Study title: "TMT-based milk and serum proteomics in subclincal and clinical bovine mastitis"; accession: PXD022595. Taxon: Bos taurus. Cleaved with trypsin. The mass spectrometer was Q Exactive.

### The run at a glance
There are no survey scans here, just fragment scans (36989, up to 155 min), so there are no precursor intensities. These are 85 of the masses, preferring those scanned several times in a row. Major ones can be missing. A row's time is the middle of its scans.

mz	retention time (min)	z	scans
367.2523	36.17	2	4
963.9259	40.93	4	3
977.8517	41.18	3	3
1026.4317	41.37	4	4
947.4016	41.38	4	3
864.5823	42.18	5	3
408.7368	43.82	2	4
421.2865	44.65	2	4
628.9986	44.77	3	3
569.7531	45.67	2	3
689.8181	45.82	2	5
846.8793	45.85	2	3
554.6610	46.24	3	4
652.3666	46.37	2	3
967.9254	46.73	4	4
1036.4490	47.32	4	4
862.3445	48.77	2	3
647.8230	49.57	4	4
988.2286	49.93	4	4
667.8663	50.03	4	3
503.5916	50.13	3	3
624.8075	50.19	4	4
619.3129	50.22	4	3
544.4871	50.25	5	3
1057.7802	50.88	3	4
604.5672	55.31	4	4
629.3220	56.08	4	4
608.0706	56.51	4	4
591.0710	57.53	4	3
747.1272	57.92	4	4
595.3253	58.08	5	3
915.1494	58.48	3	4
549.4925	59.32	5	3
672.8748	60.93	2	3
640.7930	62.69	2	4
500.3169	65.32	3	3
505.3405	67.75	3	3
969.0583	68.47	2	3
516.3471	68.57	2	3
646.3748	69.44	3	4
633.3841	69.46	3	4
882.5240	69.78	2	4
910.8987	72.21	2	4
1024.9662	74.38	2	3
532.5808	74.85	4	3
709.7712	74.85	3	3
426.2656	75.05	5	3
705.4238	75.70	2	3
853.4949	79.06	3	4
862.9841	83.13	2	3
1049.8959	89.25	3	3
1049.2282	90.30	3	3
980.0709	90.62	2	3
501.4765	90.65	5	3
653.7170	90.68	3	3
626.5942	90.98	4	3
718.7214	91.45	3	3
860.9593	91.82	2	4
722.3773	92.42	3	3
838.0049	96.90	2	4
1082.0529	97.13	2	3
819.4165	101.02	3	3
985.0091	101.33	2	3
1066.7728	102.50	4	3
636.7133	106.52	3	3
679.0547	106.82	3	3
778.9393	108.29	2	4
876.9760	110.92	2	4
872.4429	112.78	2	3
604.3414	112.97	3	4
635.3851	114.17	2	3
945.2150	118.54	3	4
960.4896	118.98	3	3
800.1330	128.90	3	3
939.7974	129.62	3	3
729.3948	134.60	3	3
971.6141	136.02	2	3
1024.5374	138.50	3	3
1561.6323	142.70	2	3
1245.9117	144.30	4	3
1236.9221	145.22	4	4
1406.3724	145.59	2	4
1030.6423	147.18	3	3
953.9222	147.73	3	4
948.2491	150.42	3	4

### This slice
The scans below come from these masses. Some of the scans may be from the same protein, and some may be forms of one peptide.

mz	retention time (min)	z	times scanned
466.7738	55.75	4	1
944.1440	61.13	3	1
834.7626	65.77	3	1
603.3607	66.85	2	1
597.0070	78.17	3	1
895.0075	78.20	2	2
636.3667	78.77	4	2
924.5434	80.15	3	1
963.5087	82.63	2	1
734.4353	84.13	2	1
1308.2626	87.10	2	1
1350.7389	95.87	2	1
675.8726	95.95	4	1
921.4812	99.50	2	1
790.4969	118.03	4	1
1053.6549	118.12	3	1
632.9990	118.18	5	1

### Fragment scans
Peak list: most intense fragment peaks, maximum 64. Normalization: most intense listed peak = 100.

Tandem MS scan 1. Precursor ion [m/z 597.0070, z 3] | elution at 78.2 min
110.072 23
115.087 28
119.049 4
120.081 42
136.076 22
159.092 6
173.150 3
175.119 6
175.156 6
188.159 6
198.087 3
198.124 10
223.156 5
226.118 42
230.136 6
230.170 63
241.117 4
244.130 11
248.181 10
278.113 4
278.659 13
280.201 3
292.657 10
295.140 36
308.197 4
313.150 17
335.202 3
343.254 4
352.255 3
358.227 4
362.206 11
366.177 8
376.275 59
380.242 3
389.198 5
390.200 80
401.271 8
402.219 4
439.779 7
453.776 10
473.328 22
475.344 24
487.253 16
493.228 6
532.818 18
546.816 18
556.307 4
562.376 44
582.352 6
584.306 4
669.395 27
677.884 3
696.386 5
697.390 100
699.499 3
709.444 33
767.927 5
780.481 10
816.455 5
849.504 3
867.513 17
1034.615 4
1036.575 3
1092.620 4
Sequence: [TMT6plex]-C[Carbamidomethyl]PPLPQSAFSVK[TMT6plex] (99%)
Source protein: Protein HP-25 homolog 1 (Q2KIX7)
Interpreted peaks: {"immonium F": 120.08, "internal-PQ-CO": 198.12, "internal-PQ": 226.12, "tag ion": 230.17, "internal-PQS-H2O": 295.14, "internal-PPL": 308.20, "internal-PQS": 313.15, "a1": 362.21, "y1": 376.28, "b1": 390.20, "y2": 475.34, "b2": 487.25, "y8^2": 546.82, "a3": 556.31, "y3": 562.38, "b3": 584.31, "a4": 669.40, "b4": 697.39, "y4": 709.44, "y5": 780.48, "y6-H2O": 849.50, "y6": 867.51, "y8": 1092.62}

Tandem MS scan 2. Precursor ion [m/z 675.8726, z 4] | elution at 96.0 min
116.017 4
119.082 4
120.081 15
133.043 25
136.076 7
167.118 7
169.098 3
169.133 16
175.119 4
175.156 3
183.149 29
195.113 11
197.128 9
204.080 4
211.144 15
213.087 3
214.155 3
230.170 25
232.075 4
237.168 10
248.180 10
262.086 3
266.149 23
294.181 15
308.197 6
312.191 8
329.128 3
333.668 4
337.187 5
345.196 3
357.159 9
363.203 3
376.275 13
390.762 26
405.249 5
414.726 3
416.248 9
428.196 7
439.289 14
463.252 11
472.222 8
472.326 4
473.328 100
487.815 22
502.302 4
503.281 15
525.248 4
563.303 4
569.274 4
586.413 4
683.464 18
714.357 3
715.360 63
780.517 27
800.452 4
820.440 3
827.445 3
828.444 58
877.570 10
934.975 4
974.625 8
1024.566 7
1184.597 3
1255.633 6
Sequence: [TMT6plex]-WSPDLPVC[Carbamidomethyl]APITC[Carbamidomethyl]PPPPIPK[TMT6plex] (99%)
Source protein: Beta-2-glycoprotein 1 (APOH, P17690)
Interpreted peaks: {"immonium C(cam)": 133.04, "internal-PP-CO": 167.12, "internal-AP": 169.10, "internal-PV-CO": 169.13, "internal-LP-CO": 183.15, "internal-PP": 195.11, "internal-PV": 197.13, "internal-C[Carbamidomethyl]A-CO": 204.08, "internal-LP": 211.14, "internal-PD": 213.09, "tag ion": 230.17, "internal-C[Carbamidomethyl]A": 232.08, "y2^2": 237.17, "internal-TC[Carbamidomethyl]": 262.09, "internal-PIT-H2O": 294.18, "internal-PPI": 308.20, "internal-PIT": 312.19, "internal-C[Carbamidomethyl]AP": 329.13, "internal-PVC[Carbamidomethyl]": 357.16, "y1": 376.28, "y5^2": 390.76, "internal-PPPI": 405.25, "b1": 416.25, "internal-PVC[Carbamidomethyl]A": 428.20, "y6^2": 439.29, "internal-PITC[Carbamidomethyl]": 472.22, "y2": 473.33, "y7^2": 487.82, "internal-PPPPI": 502.30, "b2": 503.28, "internal-PVC[Carbamidomethyl]AP": 525.25, "internal-PITC[Carbamidomethyl]P": 569.27, "y3": 586.41, "y4": 683.46, "b4": 715.36, "y5": 780.52, "a5": 800.45, "b5": 828.44, "y6": 877.57, "y7": 974.63, "b7": 1024.57, "b8": 1184.60, "b9": 1255.63}

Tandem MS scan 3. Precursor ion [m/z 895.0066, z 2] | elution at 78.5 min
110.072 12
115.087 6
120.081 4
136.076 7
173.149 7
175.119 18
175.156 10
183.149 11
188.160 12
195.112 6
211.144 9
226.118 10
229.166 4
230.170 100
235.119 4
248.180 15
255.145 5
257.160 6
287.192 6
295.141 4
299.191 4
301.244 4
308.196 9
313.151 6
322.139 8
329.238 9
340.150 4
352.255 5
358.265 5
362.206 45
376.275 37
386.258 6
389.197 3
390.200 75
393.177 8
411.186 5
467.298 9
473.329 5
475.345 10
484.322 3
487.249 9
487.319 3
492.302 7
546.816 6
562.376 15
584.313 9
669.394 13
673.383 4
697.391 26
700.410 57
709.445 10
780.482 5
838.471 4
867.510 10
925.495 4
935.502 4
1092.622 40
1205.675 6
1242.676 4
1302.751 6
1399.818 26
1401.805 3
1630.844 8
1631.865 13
Same neutral mass as scan 1, in a different charge state and at about the same time. Shared peaks include scan 1's y1, y2, y3, y4, y5, y6, y8 and y8^2.
Sequence: [TMT6plex]-C[Carbamidomethyl]PPLPQSAFSVK[TMT6plex] (99%)
Source protein: Protein HP-25 homolog 1 (Q2KIX7)
Interpreted peaks: {"immonium F": 120.08, "internal-PL-CO": 183.15, "internal-PP": 195.11, "internal-PL": 211.14, "internal-PQ": 226.12, "tag ion": 230.17, "internal-PQS-H2O": 295.14, "internal-PPL": 308.20, "internal-PQS": 313.15, "y1-H2O": 358.27, "a1": 362.21, "y1": 376.28, "b1": 390.20, "internal-SAFS": 393.18, "y2": 475.35, "b2": 487.25, "y8^2": 546.82, "y3": 562.38, "a4": 669.39, "b4": 697.39, "y11^2": 700.41, "y4": 709.45, "y5": 780.48, "y6": 867.51, "y8": 1092.62, "y10": 1302.75, "y11": 1399.82}

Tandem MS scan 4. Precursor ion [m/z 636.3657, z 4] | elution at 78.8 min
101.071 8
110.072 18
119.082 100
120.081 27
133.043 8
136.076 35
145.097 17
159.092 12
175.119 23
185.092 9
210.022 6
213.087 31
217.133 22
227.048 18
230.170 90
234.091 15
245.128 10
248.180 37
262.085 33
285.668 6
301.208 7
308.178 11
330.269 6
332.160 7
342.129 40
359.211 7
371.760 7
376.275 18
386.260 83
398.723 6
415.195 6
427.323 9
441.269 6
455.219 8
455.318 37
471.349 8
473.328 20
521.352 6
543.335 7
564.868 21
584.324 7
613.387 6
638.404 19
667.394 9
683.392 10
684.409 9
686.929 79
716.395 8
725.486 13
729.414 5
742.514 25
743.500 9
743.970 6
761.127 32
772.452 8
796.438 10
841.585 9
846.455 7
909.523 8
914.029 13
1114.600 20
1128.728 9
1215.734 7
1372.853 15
Sequence: TC[Carbamidomethyl]PK[TMT6plex]PDELPFSTVVPLK[TMT6plex]R (99%)
Source protein: Beta-2-glycoprotein 1 (APOH, P17690)
Interpreted peaks: {"immonium F": 120.08, "immonium C(cam)": 133.04, "y1": 175.12, "tag ion": 230.17, "a2": 234.09, "b2": 262.09, "internal-PFS": 332.16, "internal-PDE": 342.13, "y4^2": 371.76, "y7^2": 521.35, "y8^2": 564.87, "y9^2": 638.40, "internal-PK[TMT6plex]PD": 667.39, "y10^2": 686.93, "b4": 716.40, "y4-NH3": 725.49, "y4": 742.51, "y16^3": 761.13, "internal-PK[TMT6plex]PDE": 796.44, "y5": 841.59, "internal-PK[TMT6plex]PDEL": 909.52, "y14^2": 914.03, "y8": 1128.73, "y10": 1372.85}

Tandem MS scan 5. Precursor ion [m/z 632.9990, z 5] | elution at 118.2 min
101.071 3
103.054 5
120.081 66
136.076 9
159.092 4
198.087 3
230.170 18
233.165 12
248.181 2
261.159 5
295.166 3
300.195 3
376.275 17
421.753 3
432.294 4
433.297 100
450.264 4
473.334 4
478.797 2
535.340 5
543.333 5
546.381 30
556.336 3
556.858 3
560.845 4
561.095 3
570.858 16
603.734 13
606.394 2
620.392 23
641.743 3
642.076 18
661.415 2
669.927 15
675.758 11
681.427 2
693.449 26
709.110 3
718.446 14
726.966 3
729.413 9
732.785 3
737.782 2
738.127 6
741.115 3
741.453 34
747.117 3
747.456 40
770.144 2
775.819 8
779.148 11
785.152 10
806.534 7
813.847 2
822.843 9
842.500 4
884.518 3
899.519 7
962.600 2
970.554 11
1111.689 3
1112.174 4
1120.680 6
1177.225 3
Sequence: [TMT6plex]-VNRPFLIAVVLK[TMT6plex]DTQSIIFLGK[TMT6plex] with an M+2 precursor (99%)
Source protein: Serpin A3-2 (SERPINA3-2, A2I7M9) (or a close relative)
Interpreted peaks: {"immonium Q": 101.07, "immonium F": 120.08, "tag ion": 230.17, "internal-FL-CO": 233.17, "internal-FL": 261.16, "b3^2": 300.20, "y1": 376.28, "y2": 433.30, "b6^2": 478.80, "b7^2": 535.34, "y3": 546.38, "b8^2": 570.86, "b12^3": 603.73, "b9^2": 620.39, "b13^3": 642.08, "b10-NH3^2": 661.42, "b10^2": 669.93, "b14^3": 675.76, "y4": 693.45, "b15^3": 718.45, "b16^3": 747.46, "b17^3": 785.15, "y5": 806.53, "b18^3": 822.84, "b16-NH3^2": 1112.17, "b16^2": 1120.68, "b17^2": 1177.23}

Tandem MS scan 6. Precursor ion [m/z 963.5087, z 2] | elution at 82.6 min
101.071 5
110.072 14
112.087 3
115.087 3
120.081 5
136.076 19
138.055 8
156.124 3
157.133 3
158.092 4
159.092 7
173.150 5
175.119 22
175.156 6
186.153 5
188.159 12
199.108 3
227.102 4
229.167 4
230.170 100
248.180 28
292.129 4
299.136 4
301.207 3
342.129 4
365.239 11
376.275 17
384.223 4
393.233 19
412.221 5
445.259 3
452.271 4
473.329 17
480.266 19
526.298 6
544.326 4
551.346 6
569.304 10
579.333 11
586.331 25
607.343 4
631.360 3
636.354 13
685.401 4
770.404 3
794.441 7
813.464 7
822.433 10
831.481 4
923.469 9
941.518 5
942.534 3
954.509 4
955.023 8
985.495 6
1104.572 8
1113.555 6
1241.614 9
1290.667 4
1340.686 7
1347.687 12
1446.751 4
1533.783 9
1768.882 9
Sequence: [TMT6plex]-YSVGWYQQVPGSGLR (99%)
Source protein: Ig lamda chain variable region (A0A6B9SEF7)
Interpreted peaks: {"immonium Q": 101.07, "immonium R-NH3": 112.09, "immonium Y": 136.08, "y1-NH3": 158.09, "immonium W": 159.09, "y1": 175.12, "tag ion": 230.17, "internal-YQ": 292.13, "internal-PGSG": 299.14, "a1": 365.24, "b1": 393.23, "internal-PGSGL": 412.22, "a2": 452.27, "b2": 480.27, "a3": 551.35, "y6-NH3": 569.30, "b3": 579.33, "y6": 586.33, "b4": 636.35, "y7": 685.40, "a5": 794.44, "y8": 813.46, "b5": 822.43, "y9": 941.52, "precursor-H2O^2": 954.51, "b6": 985.50, "y10": 1104.57, "b7": 1113.56, "b8": 1241.61, "y11": 1290.67, "b9": 1340.69, "y12": 1347.69, "y13": 1446.75, "y14": 1533.78}

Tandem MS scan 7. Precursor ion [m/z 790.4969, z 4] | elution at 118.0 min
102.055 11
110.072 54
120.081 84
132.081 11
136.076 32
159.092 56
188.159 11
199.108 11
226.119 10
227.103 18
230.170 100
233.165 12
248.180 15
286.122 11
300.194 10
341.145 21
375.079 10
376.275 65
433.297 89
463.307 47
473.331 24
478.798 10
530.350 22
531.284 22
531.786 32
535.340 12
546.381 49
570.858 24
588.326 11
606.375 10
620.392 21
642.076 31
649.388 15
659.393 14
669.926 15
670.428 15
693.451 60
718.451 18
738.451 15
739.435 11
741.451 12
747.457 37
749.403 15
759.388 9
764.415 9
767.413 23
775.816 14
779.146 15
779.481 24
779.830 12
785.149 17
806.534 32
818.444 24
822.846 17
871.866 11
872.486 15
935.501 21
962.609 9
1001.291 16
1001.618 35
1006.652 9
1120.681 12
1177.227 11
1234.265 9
Sequence: [TMT6plex]-VNRPFLIAVVLK[TMT6plex]DTQSIIFLGK[TMT6plex] (99%)
Source protein: Serpin A3-2 (SERPINA3-2, A2I7M9) (or a close relative)
Interpreted peaks: {"immonium F": 120.08, "tag ion": 230.17, "b3^2": 300.19, "y1": 376.28, "y2": 433.30, "b6^2": 478.80, "b7^2": 535.34, "y3": 546.38, "b8^2": 570.86, "b9^2": 620.39, "b13^3": 642.08, "b10^2": 669.93, "b10^2+i": 670.43, "y4": 693.45, "b15^3": 718.45, "b16^3": 747.46, "b17^3": 785.15, "y5": 806.53, "b18^3": 822.85, "b19^3": 871.87, "b13^2": 962.61, "y14-NH3^2": 1001.62, "y7": 1006.65, "b16^2": 1120.68, "b17^2": 1177.23}

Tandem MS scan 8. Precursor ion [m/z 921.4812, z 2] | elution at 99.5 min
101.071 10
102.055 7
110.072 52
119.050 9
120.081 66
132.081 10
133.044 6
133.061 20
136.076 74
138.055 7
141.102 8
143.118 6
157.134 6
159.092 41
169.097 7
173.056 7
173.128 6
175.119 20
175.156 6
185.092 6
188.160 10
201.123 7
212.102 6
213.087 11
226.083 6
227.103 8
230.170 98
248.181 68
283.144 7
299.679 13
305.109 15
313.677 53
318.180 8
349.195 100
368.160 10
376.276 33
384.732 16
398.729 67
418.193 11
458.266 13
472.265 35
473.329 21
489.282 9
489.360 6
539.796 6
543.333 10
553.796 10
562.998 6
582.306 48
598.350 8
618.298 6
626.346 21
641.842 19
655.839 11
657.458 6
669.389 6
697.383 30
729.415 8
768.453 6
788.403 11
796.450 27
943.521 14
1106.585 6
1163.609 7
Sequence: [TMT6plex]-GTTHAVFYGFLLN[Deamidated]GN with an M+1 precursor (85%)
Source protein: Protein HP-25 homolog 1 (Q2KIX7)
Interpreted peaks: {"immonium H": 110.07, "immonium F": 120.08, "y1": 133.06, "immonium Y": 136.08, "y2-NH3": 173.06, "tag ion": 230.17, "y3": 305.11, "internal-AVF": 318.18, "internal-FYG": 368.16, "y4": 418.19, "b7^2": 472.27, "b3": 489.28, "b8^2": 553.80, "b9^2": 582.31, "a4": 598.35, "b4": 626.35, "b10^2": 655.84, "a5": 669.39, "b5": 697.38, "a6": 768.45, "b6": 796.45, "b7": 943.52, "b8": 1106.59, "b9": 1163.61}

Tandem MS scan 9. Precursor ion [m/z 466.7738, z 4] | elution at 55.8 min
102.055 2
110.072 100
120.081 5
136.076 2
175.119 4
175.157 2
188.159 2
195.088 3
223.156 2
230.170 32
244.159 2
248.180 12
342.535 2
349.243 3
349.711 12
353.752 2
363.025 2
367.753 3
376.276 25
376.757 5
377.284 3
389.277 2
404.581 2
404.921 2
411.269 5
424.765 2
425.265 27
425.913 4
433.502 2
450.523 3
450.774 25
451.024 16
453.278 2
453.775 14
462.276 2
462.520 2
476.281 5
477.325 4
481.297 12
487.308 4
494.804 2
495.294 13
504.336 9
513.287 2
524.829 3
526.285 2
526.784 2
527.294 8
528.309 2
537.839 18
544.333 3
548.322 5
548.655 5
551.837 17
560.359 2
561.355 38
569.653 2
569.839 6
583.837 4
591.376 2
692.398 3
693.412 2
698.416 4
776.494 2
Sequence: [TMT6plex]-FK[TMT6plex]N[Deamidated]GM[Oxidation]LHGQK[TMT6plex] (98%)
Source protein: Beta-2-glycoprotein 1 (APOH, P17690)
Interpreted peaks: {"immonium H": 110.07, "immonium F": 120.08, "internal-HG": 195.09, "tag ion": 230.17, "y2-NH3^2": 244.16, "a1": 349.24, "y4^2": 349.71, "b2^2": 367.75, "y1": 376.28, "b3^2": 425.27, "precursor-CH4SO^4": 450.77, "precursor-CH4SO^4+i": 451.02, "b4^2": 453.78, "precursor-H2O^4": 462.28, "precursor-NH3^4": 462.52, "y2-NH3": 487.31, "y2": 504.34, "b5^2": 527.29, "y3-NH3": 544.33, "y3": 561.36, "b6^2": 583.84, "y4": 698.42}

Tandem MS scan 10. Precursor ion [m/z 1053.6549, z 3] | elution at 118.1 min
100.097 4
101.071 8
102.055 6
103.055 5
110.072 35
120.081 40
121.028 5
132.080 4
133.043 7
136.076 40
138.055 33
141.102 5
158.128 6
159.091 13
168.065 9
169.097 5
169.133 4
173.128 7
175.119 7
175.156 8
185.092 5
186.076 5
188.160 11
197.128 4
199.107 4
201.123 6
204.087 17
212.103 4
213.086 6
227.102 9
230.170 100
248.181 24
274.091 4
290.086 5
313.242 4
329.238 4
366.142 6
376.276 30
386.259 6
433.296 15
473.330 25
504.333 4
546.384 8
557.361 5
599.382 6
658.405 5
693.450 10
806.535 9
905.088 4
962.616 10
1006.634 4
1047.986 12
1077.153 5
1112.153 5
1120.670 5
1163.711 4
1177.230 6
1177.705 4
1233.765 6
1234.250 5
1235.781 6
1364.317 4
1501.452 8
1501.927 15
Same neutral mass as scan 7, at another charge and at about the same time. Shared peaks include that scan's b16^2, b17^2, y1, y2, y3, y4, y5 and y7.
Sequence: [TMT6plex]-VNRPFLIAVVLK[TMT6plex]DTQSIIFLGK[TMT6plex] (99%)
Source protein: Serpin A3-2 (SERPINA3-2, A2I7M9) (or a close relative)
Interpreted peaks: {"immonium Q": 101.07, "immonium F": 120.08, "tag ion": 230.17, "b1": 329.24, "y1": 376.28, "y2": 433.30, "y3": 546.38, "b3": 599.38, "y4": 693.45, "y5": 806.54, "b12^2": 905.09, "b13^2": 962.62, "y7": 1006.63, "precursor-NH3^3": 1047.99, "b15^2": 1077.15, "b16-NH3^2": 1112.15, "b16^2": 1120.67, "b17^2": 1177.23, "b18^2": 1233.77}

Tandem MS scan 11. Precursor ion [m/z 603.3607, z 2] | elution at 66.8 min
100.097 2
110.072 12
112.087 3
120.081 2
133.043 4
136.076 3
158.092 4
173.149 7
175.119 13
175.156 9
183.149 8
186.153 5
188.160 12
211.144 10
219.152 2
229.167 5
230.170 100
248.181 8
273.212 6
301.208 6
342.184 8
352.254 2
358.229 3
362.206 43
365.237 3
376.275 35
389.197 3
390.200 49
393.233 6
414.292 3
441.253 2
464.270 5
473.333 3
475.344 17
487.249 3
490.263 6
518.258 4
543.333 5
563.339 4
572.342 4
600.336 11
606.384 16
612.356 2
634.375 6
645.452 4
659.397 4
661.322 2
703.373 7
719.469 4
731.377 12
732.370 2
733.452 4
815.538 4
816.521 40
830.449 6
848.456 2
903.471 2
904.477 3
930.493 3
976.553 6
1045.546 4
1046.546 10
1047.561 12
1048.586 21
Sequence: [TMT6plex]-GAQNMVK[TMT6plex] (35%)
Source protein: Peroxisomal N(1)-acetyl-spermine/spermidine oxidase (PAOX, F1MG47), if the peptide is right
Interpreted peaks: {"tag ion": 230.17, "b2": 358.23, "y1": 376.28, "y2": 475.34, "b4": 600.34, "y3": 606.38, "a5": 703.37, "b5": 731.38, "b6": 830.45}

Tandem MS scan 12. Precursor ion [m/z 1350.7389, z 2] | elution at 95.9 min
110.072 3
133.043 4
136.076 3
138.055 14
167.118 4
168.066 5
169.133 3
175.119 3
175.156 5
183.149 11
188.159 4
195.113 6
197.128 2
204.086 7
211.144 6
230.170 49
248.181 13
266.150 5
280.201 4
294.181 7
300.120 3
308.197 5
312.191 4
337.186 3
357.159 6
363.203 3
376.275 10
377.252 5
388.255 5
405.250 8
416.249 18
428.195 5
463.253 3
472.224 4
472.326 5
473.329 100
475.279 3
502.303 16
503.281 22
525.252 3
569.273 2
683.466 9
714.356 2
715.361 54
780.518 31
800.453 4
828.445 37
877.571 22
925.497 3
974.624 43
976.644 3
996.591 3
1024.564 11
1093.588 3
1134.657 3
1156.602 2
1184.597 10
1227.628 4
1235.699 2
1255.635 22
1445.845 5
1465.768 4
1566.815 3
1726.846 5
Same neutral mass as scan 2, at another charge and at about the same time. Recurring here: that scan's b8, b9, y1, y2, y4, y5, y6 and y7.
Sequence: [TMT6plex]-WSPDLPVC[Carbamidomethyl]APITC[Carbamidomethyl]PPPPIPK[TMT6plex] (99%)
Source protein: Beta-2-glycoprotein 1 (APOH, P17690)
Interpreted peaks: {"immonium C(cam)": 133.04, "internal-PP-CO": 167.12, "internal-PV-CO": 169.13, "internal-LP-CO": 183.15, "internal-PP": 195.11, "internal-PV": 197.13, "internal-LP": 211.14, "tag ion": 230.17, "internal-PIT-H2O": 294.18, "internal-SPD": 300.12, "internal-PPI": 308.20, "internal-PIT": 312.19, "internal-PVC[Carbamidomethyl]": 357.16, "y1": 376.28, "a1": 388.26, "internal-PPPI": 405.25, "b1": 416.25, "internal-PVC[Carbamidomethyl]A": 428.20, "internal-PITC[Carbamidomethyl]": 472.22, "y2": 473.33, "internal-PPPPI": 502.30, "b2": 503.28, "internal-PVC[Carbamidomethyl]AP": 525.25, "internal-PITC[Carbamidomethyl]P": 569.27, "y4": 683.47, "b4": 715.36, "y5": 780.52, "a5": 800.45, "b5": 828.45, "y6": 877.57, "b6": 925.50, "y7": 974.62, "b7": 1024.56, "y8": 1134.66, "a8": 1156.60, "b8": 1184.60, "y9": 1235.70, "b9": 1255.64, "y11": 1445.85, "b11": 1465.77, "b12": 1566.82, "b13": 1726.85}

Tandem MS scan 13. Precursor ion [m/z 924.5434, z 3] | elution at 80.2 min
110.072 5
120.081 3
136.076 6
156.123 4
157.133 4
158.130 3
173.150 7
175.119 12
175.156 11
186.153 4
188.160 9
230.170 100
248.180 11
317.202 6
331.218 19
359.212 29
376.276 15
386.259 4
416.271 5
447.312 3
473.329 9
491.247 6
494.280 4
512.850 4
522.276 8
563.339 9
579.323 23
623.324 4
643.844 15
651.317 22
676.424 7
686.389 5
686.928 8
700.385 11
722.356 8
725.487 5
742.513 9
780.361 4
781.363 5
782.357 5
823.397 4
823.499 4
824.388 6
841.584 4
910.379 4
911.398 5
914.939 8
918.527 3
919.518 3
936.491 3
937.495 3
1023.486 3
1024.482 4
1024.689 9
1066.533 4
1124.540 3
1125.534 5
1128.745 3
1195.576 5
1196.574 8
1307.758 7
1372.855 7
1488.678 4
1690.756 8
Relative to scan 4, this peptide measures about 229.17 Da heavier. The peaks in common include that scan's y1, y4, y5, y10 and y10^2. Moved by the same mass: scan 4's b2 to 491.25.
Sequence: [TMT6plex]-TC[Carbamidomethyl]PK[TMT6plex]PDELPFSTVVPLK[TMT6plex]R (99%)
Source protein: Beta-2-glycoprotein 1 (APOH, P17690)
Interpreted peaks: {"immonium F": 120.08, "y1": 175.12, "tag ion": 230.17, "b1": 331.22, "b2": 491.25, "b6^2": 579.32, "b7^2": 643.84, "y10^2": 686.93, "b8^2": 700.39, "y4-NH3": 725.49, "y4": 742.51, "y5": 841.58, "y10": 1372.86}

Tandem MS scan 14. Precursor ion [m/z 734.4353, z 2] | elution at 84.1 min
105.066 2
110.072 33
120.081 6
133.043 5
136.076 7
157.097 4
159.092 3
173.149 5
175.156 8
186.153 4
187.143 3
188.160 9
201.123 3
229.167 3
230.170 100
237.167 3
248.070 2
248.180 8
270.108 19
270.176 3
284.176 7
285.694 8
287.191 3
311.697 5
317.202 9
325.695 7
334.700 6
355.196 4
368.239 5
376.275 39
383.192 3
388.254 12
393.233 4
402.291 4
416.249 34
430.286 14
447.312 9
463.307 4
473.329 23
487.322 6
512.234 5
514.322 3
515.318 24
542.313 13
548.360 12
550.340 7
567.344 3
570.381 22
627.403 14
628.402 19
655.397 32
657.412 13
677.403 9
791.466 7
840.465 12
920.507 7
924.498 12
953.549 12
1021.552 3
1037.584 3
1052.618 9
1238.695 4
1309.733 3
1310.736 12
Sequence: [TMT6plex]-WVLYETAK[TMT6plex] (99%)
Source protein: Ovarian and testicular apolipoprotein N (ApoN, Q68RU0)
Interpreted peaks: {"immonium Y": 136.08, "immonium W": 159.09, "tag ion": 230.17, "y1": 376.28, "a1": 388.25, "b1": 416.25, "y2-NH3": 430.29, "y2": 447.31, "a2": 487.32, "b2": 515.32, "y3": 548.36, "b3": 628.40, "y4": 677.40, "b4": 791.47, "y5": 840.47, "b5": 920.51, "y6": 953.55, "b6": 1021.55, "y7": 1052.62}

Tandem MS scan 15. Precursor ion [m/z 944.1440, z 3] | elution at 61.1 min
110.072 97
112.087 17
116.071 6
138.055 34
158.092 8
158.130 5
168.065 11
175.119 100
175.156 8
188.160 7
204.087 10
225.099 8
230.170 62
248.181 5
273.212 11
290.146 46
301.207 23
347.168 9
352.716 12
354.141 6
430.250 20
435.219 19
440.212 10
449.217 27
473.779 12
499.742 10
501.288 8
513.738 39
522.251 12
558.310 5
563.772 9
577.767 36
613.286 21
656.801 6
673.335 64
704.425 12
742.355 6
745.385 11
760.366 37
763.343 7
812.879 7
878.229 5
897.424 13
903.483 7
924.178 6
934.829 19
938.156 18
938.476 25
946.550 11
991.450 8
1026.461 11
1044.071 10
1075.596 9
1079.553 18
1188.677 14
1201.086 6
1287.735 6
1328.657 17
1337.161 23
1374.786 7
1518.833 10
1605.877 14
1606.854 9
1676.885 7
Sequence: [TMT6plex]-AEAGDSHEQASGSSVLELEK[TMT6plex]GDR (99%)
Source protein: Protein HP-25 homolog 1 (Q2KIX7)
Interpreted peaks: {"immonium H": 110.07, "immonium R-NH3": 112.09, "y1-NH3": 158.09, "y1": 175.12, "internal-SH": 225.10, "tag ion": 230.17, "a1": 273.21, "y2": 290.15, "b1": 301.21, "y3": 347.17, "y4^2": 352.72, "internal-SHE": 354.14, "b2": 430.25, "b7-H2O^2": 440.21, "b7^2": 449.22, "y6^2": 473.78, "b3": 501.29, "b8^2": 513.74, "b4": 558.31, "b9^2": 577.77, "b10^2": 613.29, "b11^2": 656.80, "b5": 673.34, "y4": 704.43, "b6-H2O": 742.36, "b6": 760.37, "b14-H2O^2": 763.34, "b15-H2O^2": 812.88, "b7": 897.42, "precursor-NH3^3": 938.48, "y6": 946.55, "b8": 1026.46, "y7": 1075.60, "y18^2": 1079.55, "y8": 1188.68, "y21^2": 1201.09, "y9": 1287.74, "b22^2": 1328.66, "y10": 1374.79, "y12": 1518.83, "y13": 1605.88}

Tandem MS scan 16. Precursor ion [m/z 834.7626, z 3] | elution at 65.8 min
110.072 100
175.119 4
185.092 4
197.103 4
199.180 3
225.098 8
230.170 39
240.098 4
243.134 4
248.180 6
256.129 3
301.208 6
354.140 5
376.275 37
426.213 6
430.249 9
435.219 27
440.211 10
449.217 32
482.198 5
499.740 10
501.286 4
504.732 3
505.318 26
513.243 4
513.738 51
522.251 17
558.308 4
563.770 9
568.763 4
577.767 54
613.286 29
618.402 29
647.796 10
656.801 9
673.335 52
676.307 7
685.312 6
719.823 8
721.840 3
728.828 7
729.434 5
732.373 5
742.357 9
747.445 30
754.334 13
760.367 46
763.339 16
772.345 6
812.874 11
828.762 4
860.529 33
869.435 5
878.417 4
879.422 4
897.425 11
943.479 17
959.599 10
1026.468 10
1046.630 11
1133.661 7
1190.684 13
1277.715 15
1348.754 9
Against scan 15, this peptide measures about 328.14 Da lighter. Shared peaks include scan 15's b6, b7, b7^2, b8, b8^2, b9^2, b10^2 and b11^2. Shifted by that mass: that scan's y4 to 376.28 (y1 here), y6 to 618.40 (y3 here), y7 to 747.45 (y4 here), y8 to 860.53 (y5 here), y9 to 959.60 (y6 here).
Sequence: [TMT6plex]-AEAGDSHEQASGSSVLELEK[TMT6plex] (99%)
Source protein: Protein HP-25 homolog 1 (Q2KIX7)
Interpreted peaks: {"immonium H": 110.07, "internal-SH-CO": 197.10, "internal-SH": 225.10, "tag ion": 230.17, "internal-LE": 243.13, "b1": 301.21, "internal-SHE": 354.14, "y1": 376.28, "b2": 430.25, "b7-H2O^2": 440.21, "b7^2": 449.22, "internal-SHEQ": 482.20, "b3": 501.29, "b8-H2O^2": 504.73, "y2": 505.32, "b8^2": 513.74, "b4": 558.31, "b9-H2O^2": 568.76, "b9^2": 577.77, "b10^2": 613.29, "y3": 618.40, "b11-H2O^2": 647.80, "b11^2": 656.80, "b5": 673.34, "b12-H2O^2": 676.31, "b12^2": 685.31, "b13-H2O^2": 719.82, "b13^2": 728.83, "y4-H2O": 729.43, "a6": 732.37, "b6-H2O": 742.36, "y4": 747.45, "b6": 760.37, "b14-H2O^2": 763.34, "b14^2": 772.35, "b15-H2O^2": 812.87, "precursor-H2O^3": 828.76, "y5": 860.53, "a7": 869.44, "b16^2": 878.42, "b7-H2O": 879.42, "b7": 897.43, "y6": 959.60, "b8": 1026.47, "y7": 1046.63, "y8": 1133.66, "y9": 1190.68, "y10": 1277.72, "y11": 1348.75}

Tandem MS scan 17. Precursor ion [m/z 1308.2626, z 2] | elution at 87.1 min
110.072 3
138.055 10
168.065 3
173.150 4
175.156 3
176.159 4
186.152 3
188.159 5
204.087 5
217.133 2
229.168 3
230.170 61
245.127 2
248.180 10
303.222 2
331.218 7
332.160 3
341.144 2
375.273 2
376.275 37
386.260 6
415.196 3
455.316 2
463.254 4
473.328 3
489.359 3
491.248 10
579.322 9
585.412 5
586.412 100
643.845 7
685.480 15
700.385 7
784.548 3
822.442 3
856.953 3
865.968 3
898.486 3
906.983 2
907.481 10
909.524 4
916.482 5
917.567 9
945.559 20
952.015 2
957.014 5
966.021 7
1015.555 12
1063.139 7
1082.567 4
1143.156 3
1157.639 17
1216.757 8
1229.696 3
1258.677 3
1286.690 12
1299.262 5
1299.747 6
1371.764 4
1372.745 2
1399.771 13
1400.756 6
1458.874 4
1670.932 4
Compared with scan 13, the neutral mass is about 156.10 Da lighter. Recurring here: that scan's b1, b2 and b8^2. Shifted by that mass: that scan's y4 to 586.41 (y3 here), y5 to 685.48 (y4 here), y10 to 1216.76 (y9 here).
Sequence: [TMT6plex]-TC[Carbamidomethyl]PK[TMT6plex]PDELPFSTVVPLK[TMT6plex] (99%)
Source protein: Beta-2-glycoprotein 1 (APOH, P17690)
Interpreted peaks: {"internal-PF-CO": 217.13, "tag ion": 230.17, "internal-PF": 245.13, "a1": 303.22, "b1": 331.22, "internal-PFS": 332.16, "y1": 376.28, "internal-PK[TMT6plex]": 455.32, "a2": 463.25, "y2": 489.36, "b2": 491.25, "y3": 586.41, "y4": 685.48, "b8^2": 700.39, "y5": 784.55, "b10^2": 822.44, "b11-H2O^2": 856.95, "b11^2": 865.97, "b12-H2O^2": 907.48, "internal-PK[TMT6plex]PDEL": 909.52, "b12^2": 916.48, "a4": 917.57, "b4": 945.56, "b13-H2O^2": 957.01, "b13^2": 966.02, "b14^2": 1015.56, "y15^2": 1063.14, "y16^2": 1143.16, "b6": 1157.64, "y9": 1216.76, "a7": 1258.68, "b7": 1286.69, "precursor-H2O^2": 1299.26, "precursor-NH3^2": 1299.75, "a8": 1371.76, "b8": 1399.77, "y11": 1458.87}

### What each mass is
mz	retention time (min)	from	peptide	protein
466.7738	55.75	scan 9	[TMT6plex]-FK[TMT6plex]N[Deamidated]GM[Oxidation]LHGQK[TMT6plex]	APOH
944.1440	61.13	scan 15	[TMT6plex]-AEAGDSHEQASGSSVLELEK[TMT6plex]GDR	Protein HP-25 homolog 1 (Q2KIX7)
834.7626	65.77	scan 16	[TMT6plex]-AEAGDSHEQASGSSVLELEK[TMT6plex]	Protein HP-25 homolog 1 (Q2KIX7)
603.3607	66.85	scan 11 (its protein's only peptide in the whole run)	[TMT6plex]-GAQNMVK[TMT6plex] (only a guess)	PAOX, if the peptide is right (rests on one peptide)
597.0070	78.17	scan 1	[TMT6plex]-C[Carbamidomethyl]PPLPQSAFSVK[TMT6plex]	Protein HP-25 homolog 1 (Q2KIX7)
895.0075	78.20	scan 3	[TMT6plex]-C[Carbamidomethyl]PPLPQSAFSVK[TMT6plex]	Protein HP-25 homolog 1 (Q2KIX7)
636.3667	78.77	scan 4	TC[Carbamidomethyl]PK[TMT6plex]PDELPFSTVVPLK[TMT6plex]R	APOH
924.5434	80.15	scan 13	[TMT6plex]-TC[Carbamidomethyl]PK[TMT6plex]PDELPFSTVVPLK[TMT6plex]R	APOH
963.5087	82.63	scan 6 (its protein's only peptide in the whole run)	[TMT6plex]-YSVGWYQQVPGSGLR	Ig lamda chain variable region (A0A6B9SEF7) (rests on one peptide)
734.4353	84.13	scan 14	[TMT6plex]-WVLYETAK[TMT6plex]	ApoN
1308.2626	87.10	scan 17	[TMT6plex]-TC[Carbamidomethyl]PK[TMT6plex]PDELPFSTVVPLK[TMT6plex]	APOH
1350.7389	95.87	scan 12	[TMT6plex]-WSPDLPVC[Carbamidomethyl]APITC[Carbamidomethyl]PPPPIPK[TMT6plex]	APOH
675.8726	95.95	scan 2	[TMT6plex]-WSPDLPVC[Carbamidomethyl]APITC[Carbamidomethyl]PPPPIPK[TMT6plex]	APOH
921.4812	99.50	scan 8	[TMT6plex]-GTTHAVFYGFLLN[Deamidated]GN with an M+1 precursor	Protein HP-25 homolog 1 (Q2KIX7)
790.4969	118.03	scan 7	[TMT6plex]-VNRPFLIAVVLK[TMT6plex]DTQSIIFLGK[TMT6plex]	SERPINA3-2 (or a close relative)
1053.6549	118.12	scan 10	[TMT6plex]-VNRPFLIAVVLK[TMT6plex]DTQSIIFLGK[TMT6plex]	SERPINA3-2 (or a close relative)
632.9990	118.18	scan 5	[TMT6plex]-VNRPFLIAVVLK[TMT6plex]DTQSIIFLGK[TMT6plex] with an M+2 precursor	SERPINA3-2 (or a close relative)

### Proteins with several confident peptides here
- Scans 1, 3, 8, 15 and 16: 4 peptides of Protein HP-25 homolog 1 (Q2KIX7). These scans cover residues 81-92, 161-183 and 198-212 of its 212 residues.
- Scans 2, 4, 9, 12, 13 and 17: 4 peptides of Beta-2-glycoprotein 1 (APOH, P17690). These scans cover residues 22-39, 130-149 and 286-295 of its 345 residues.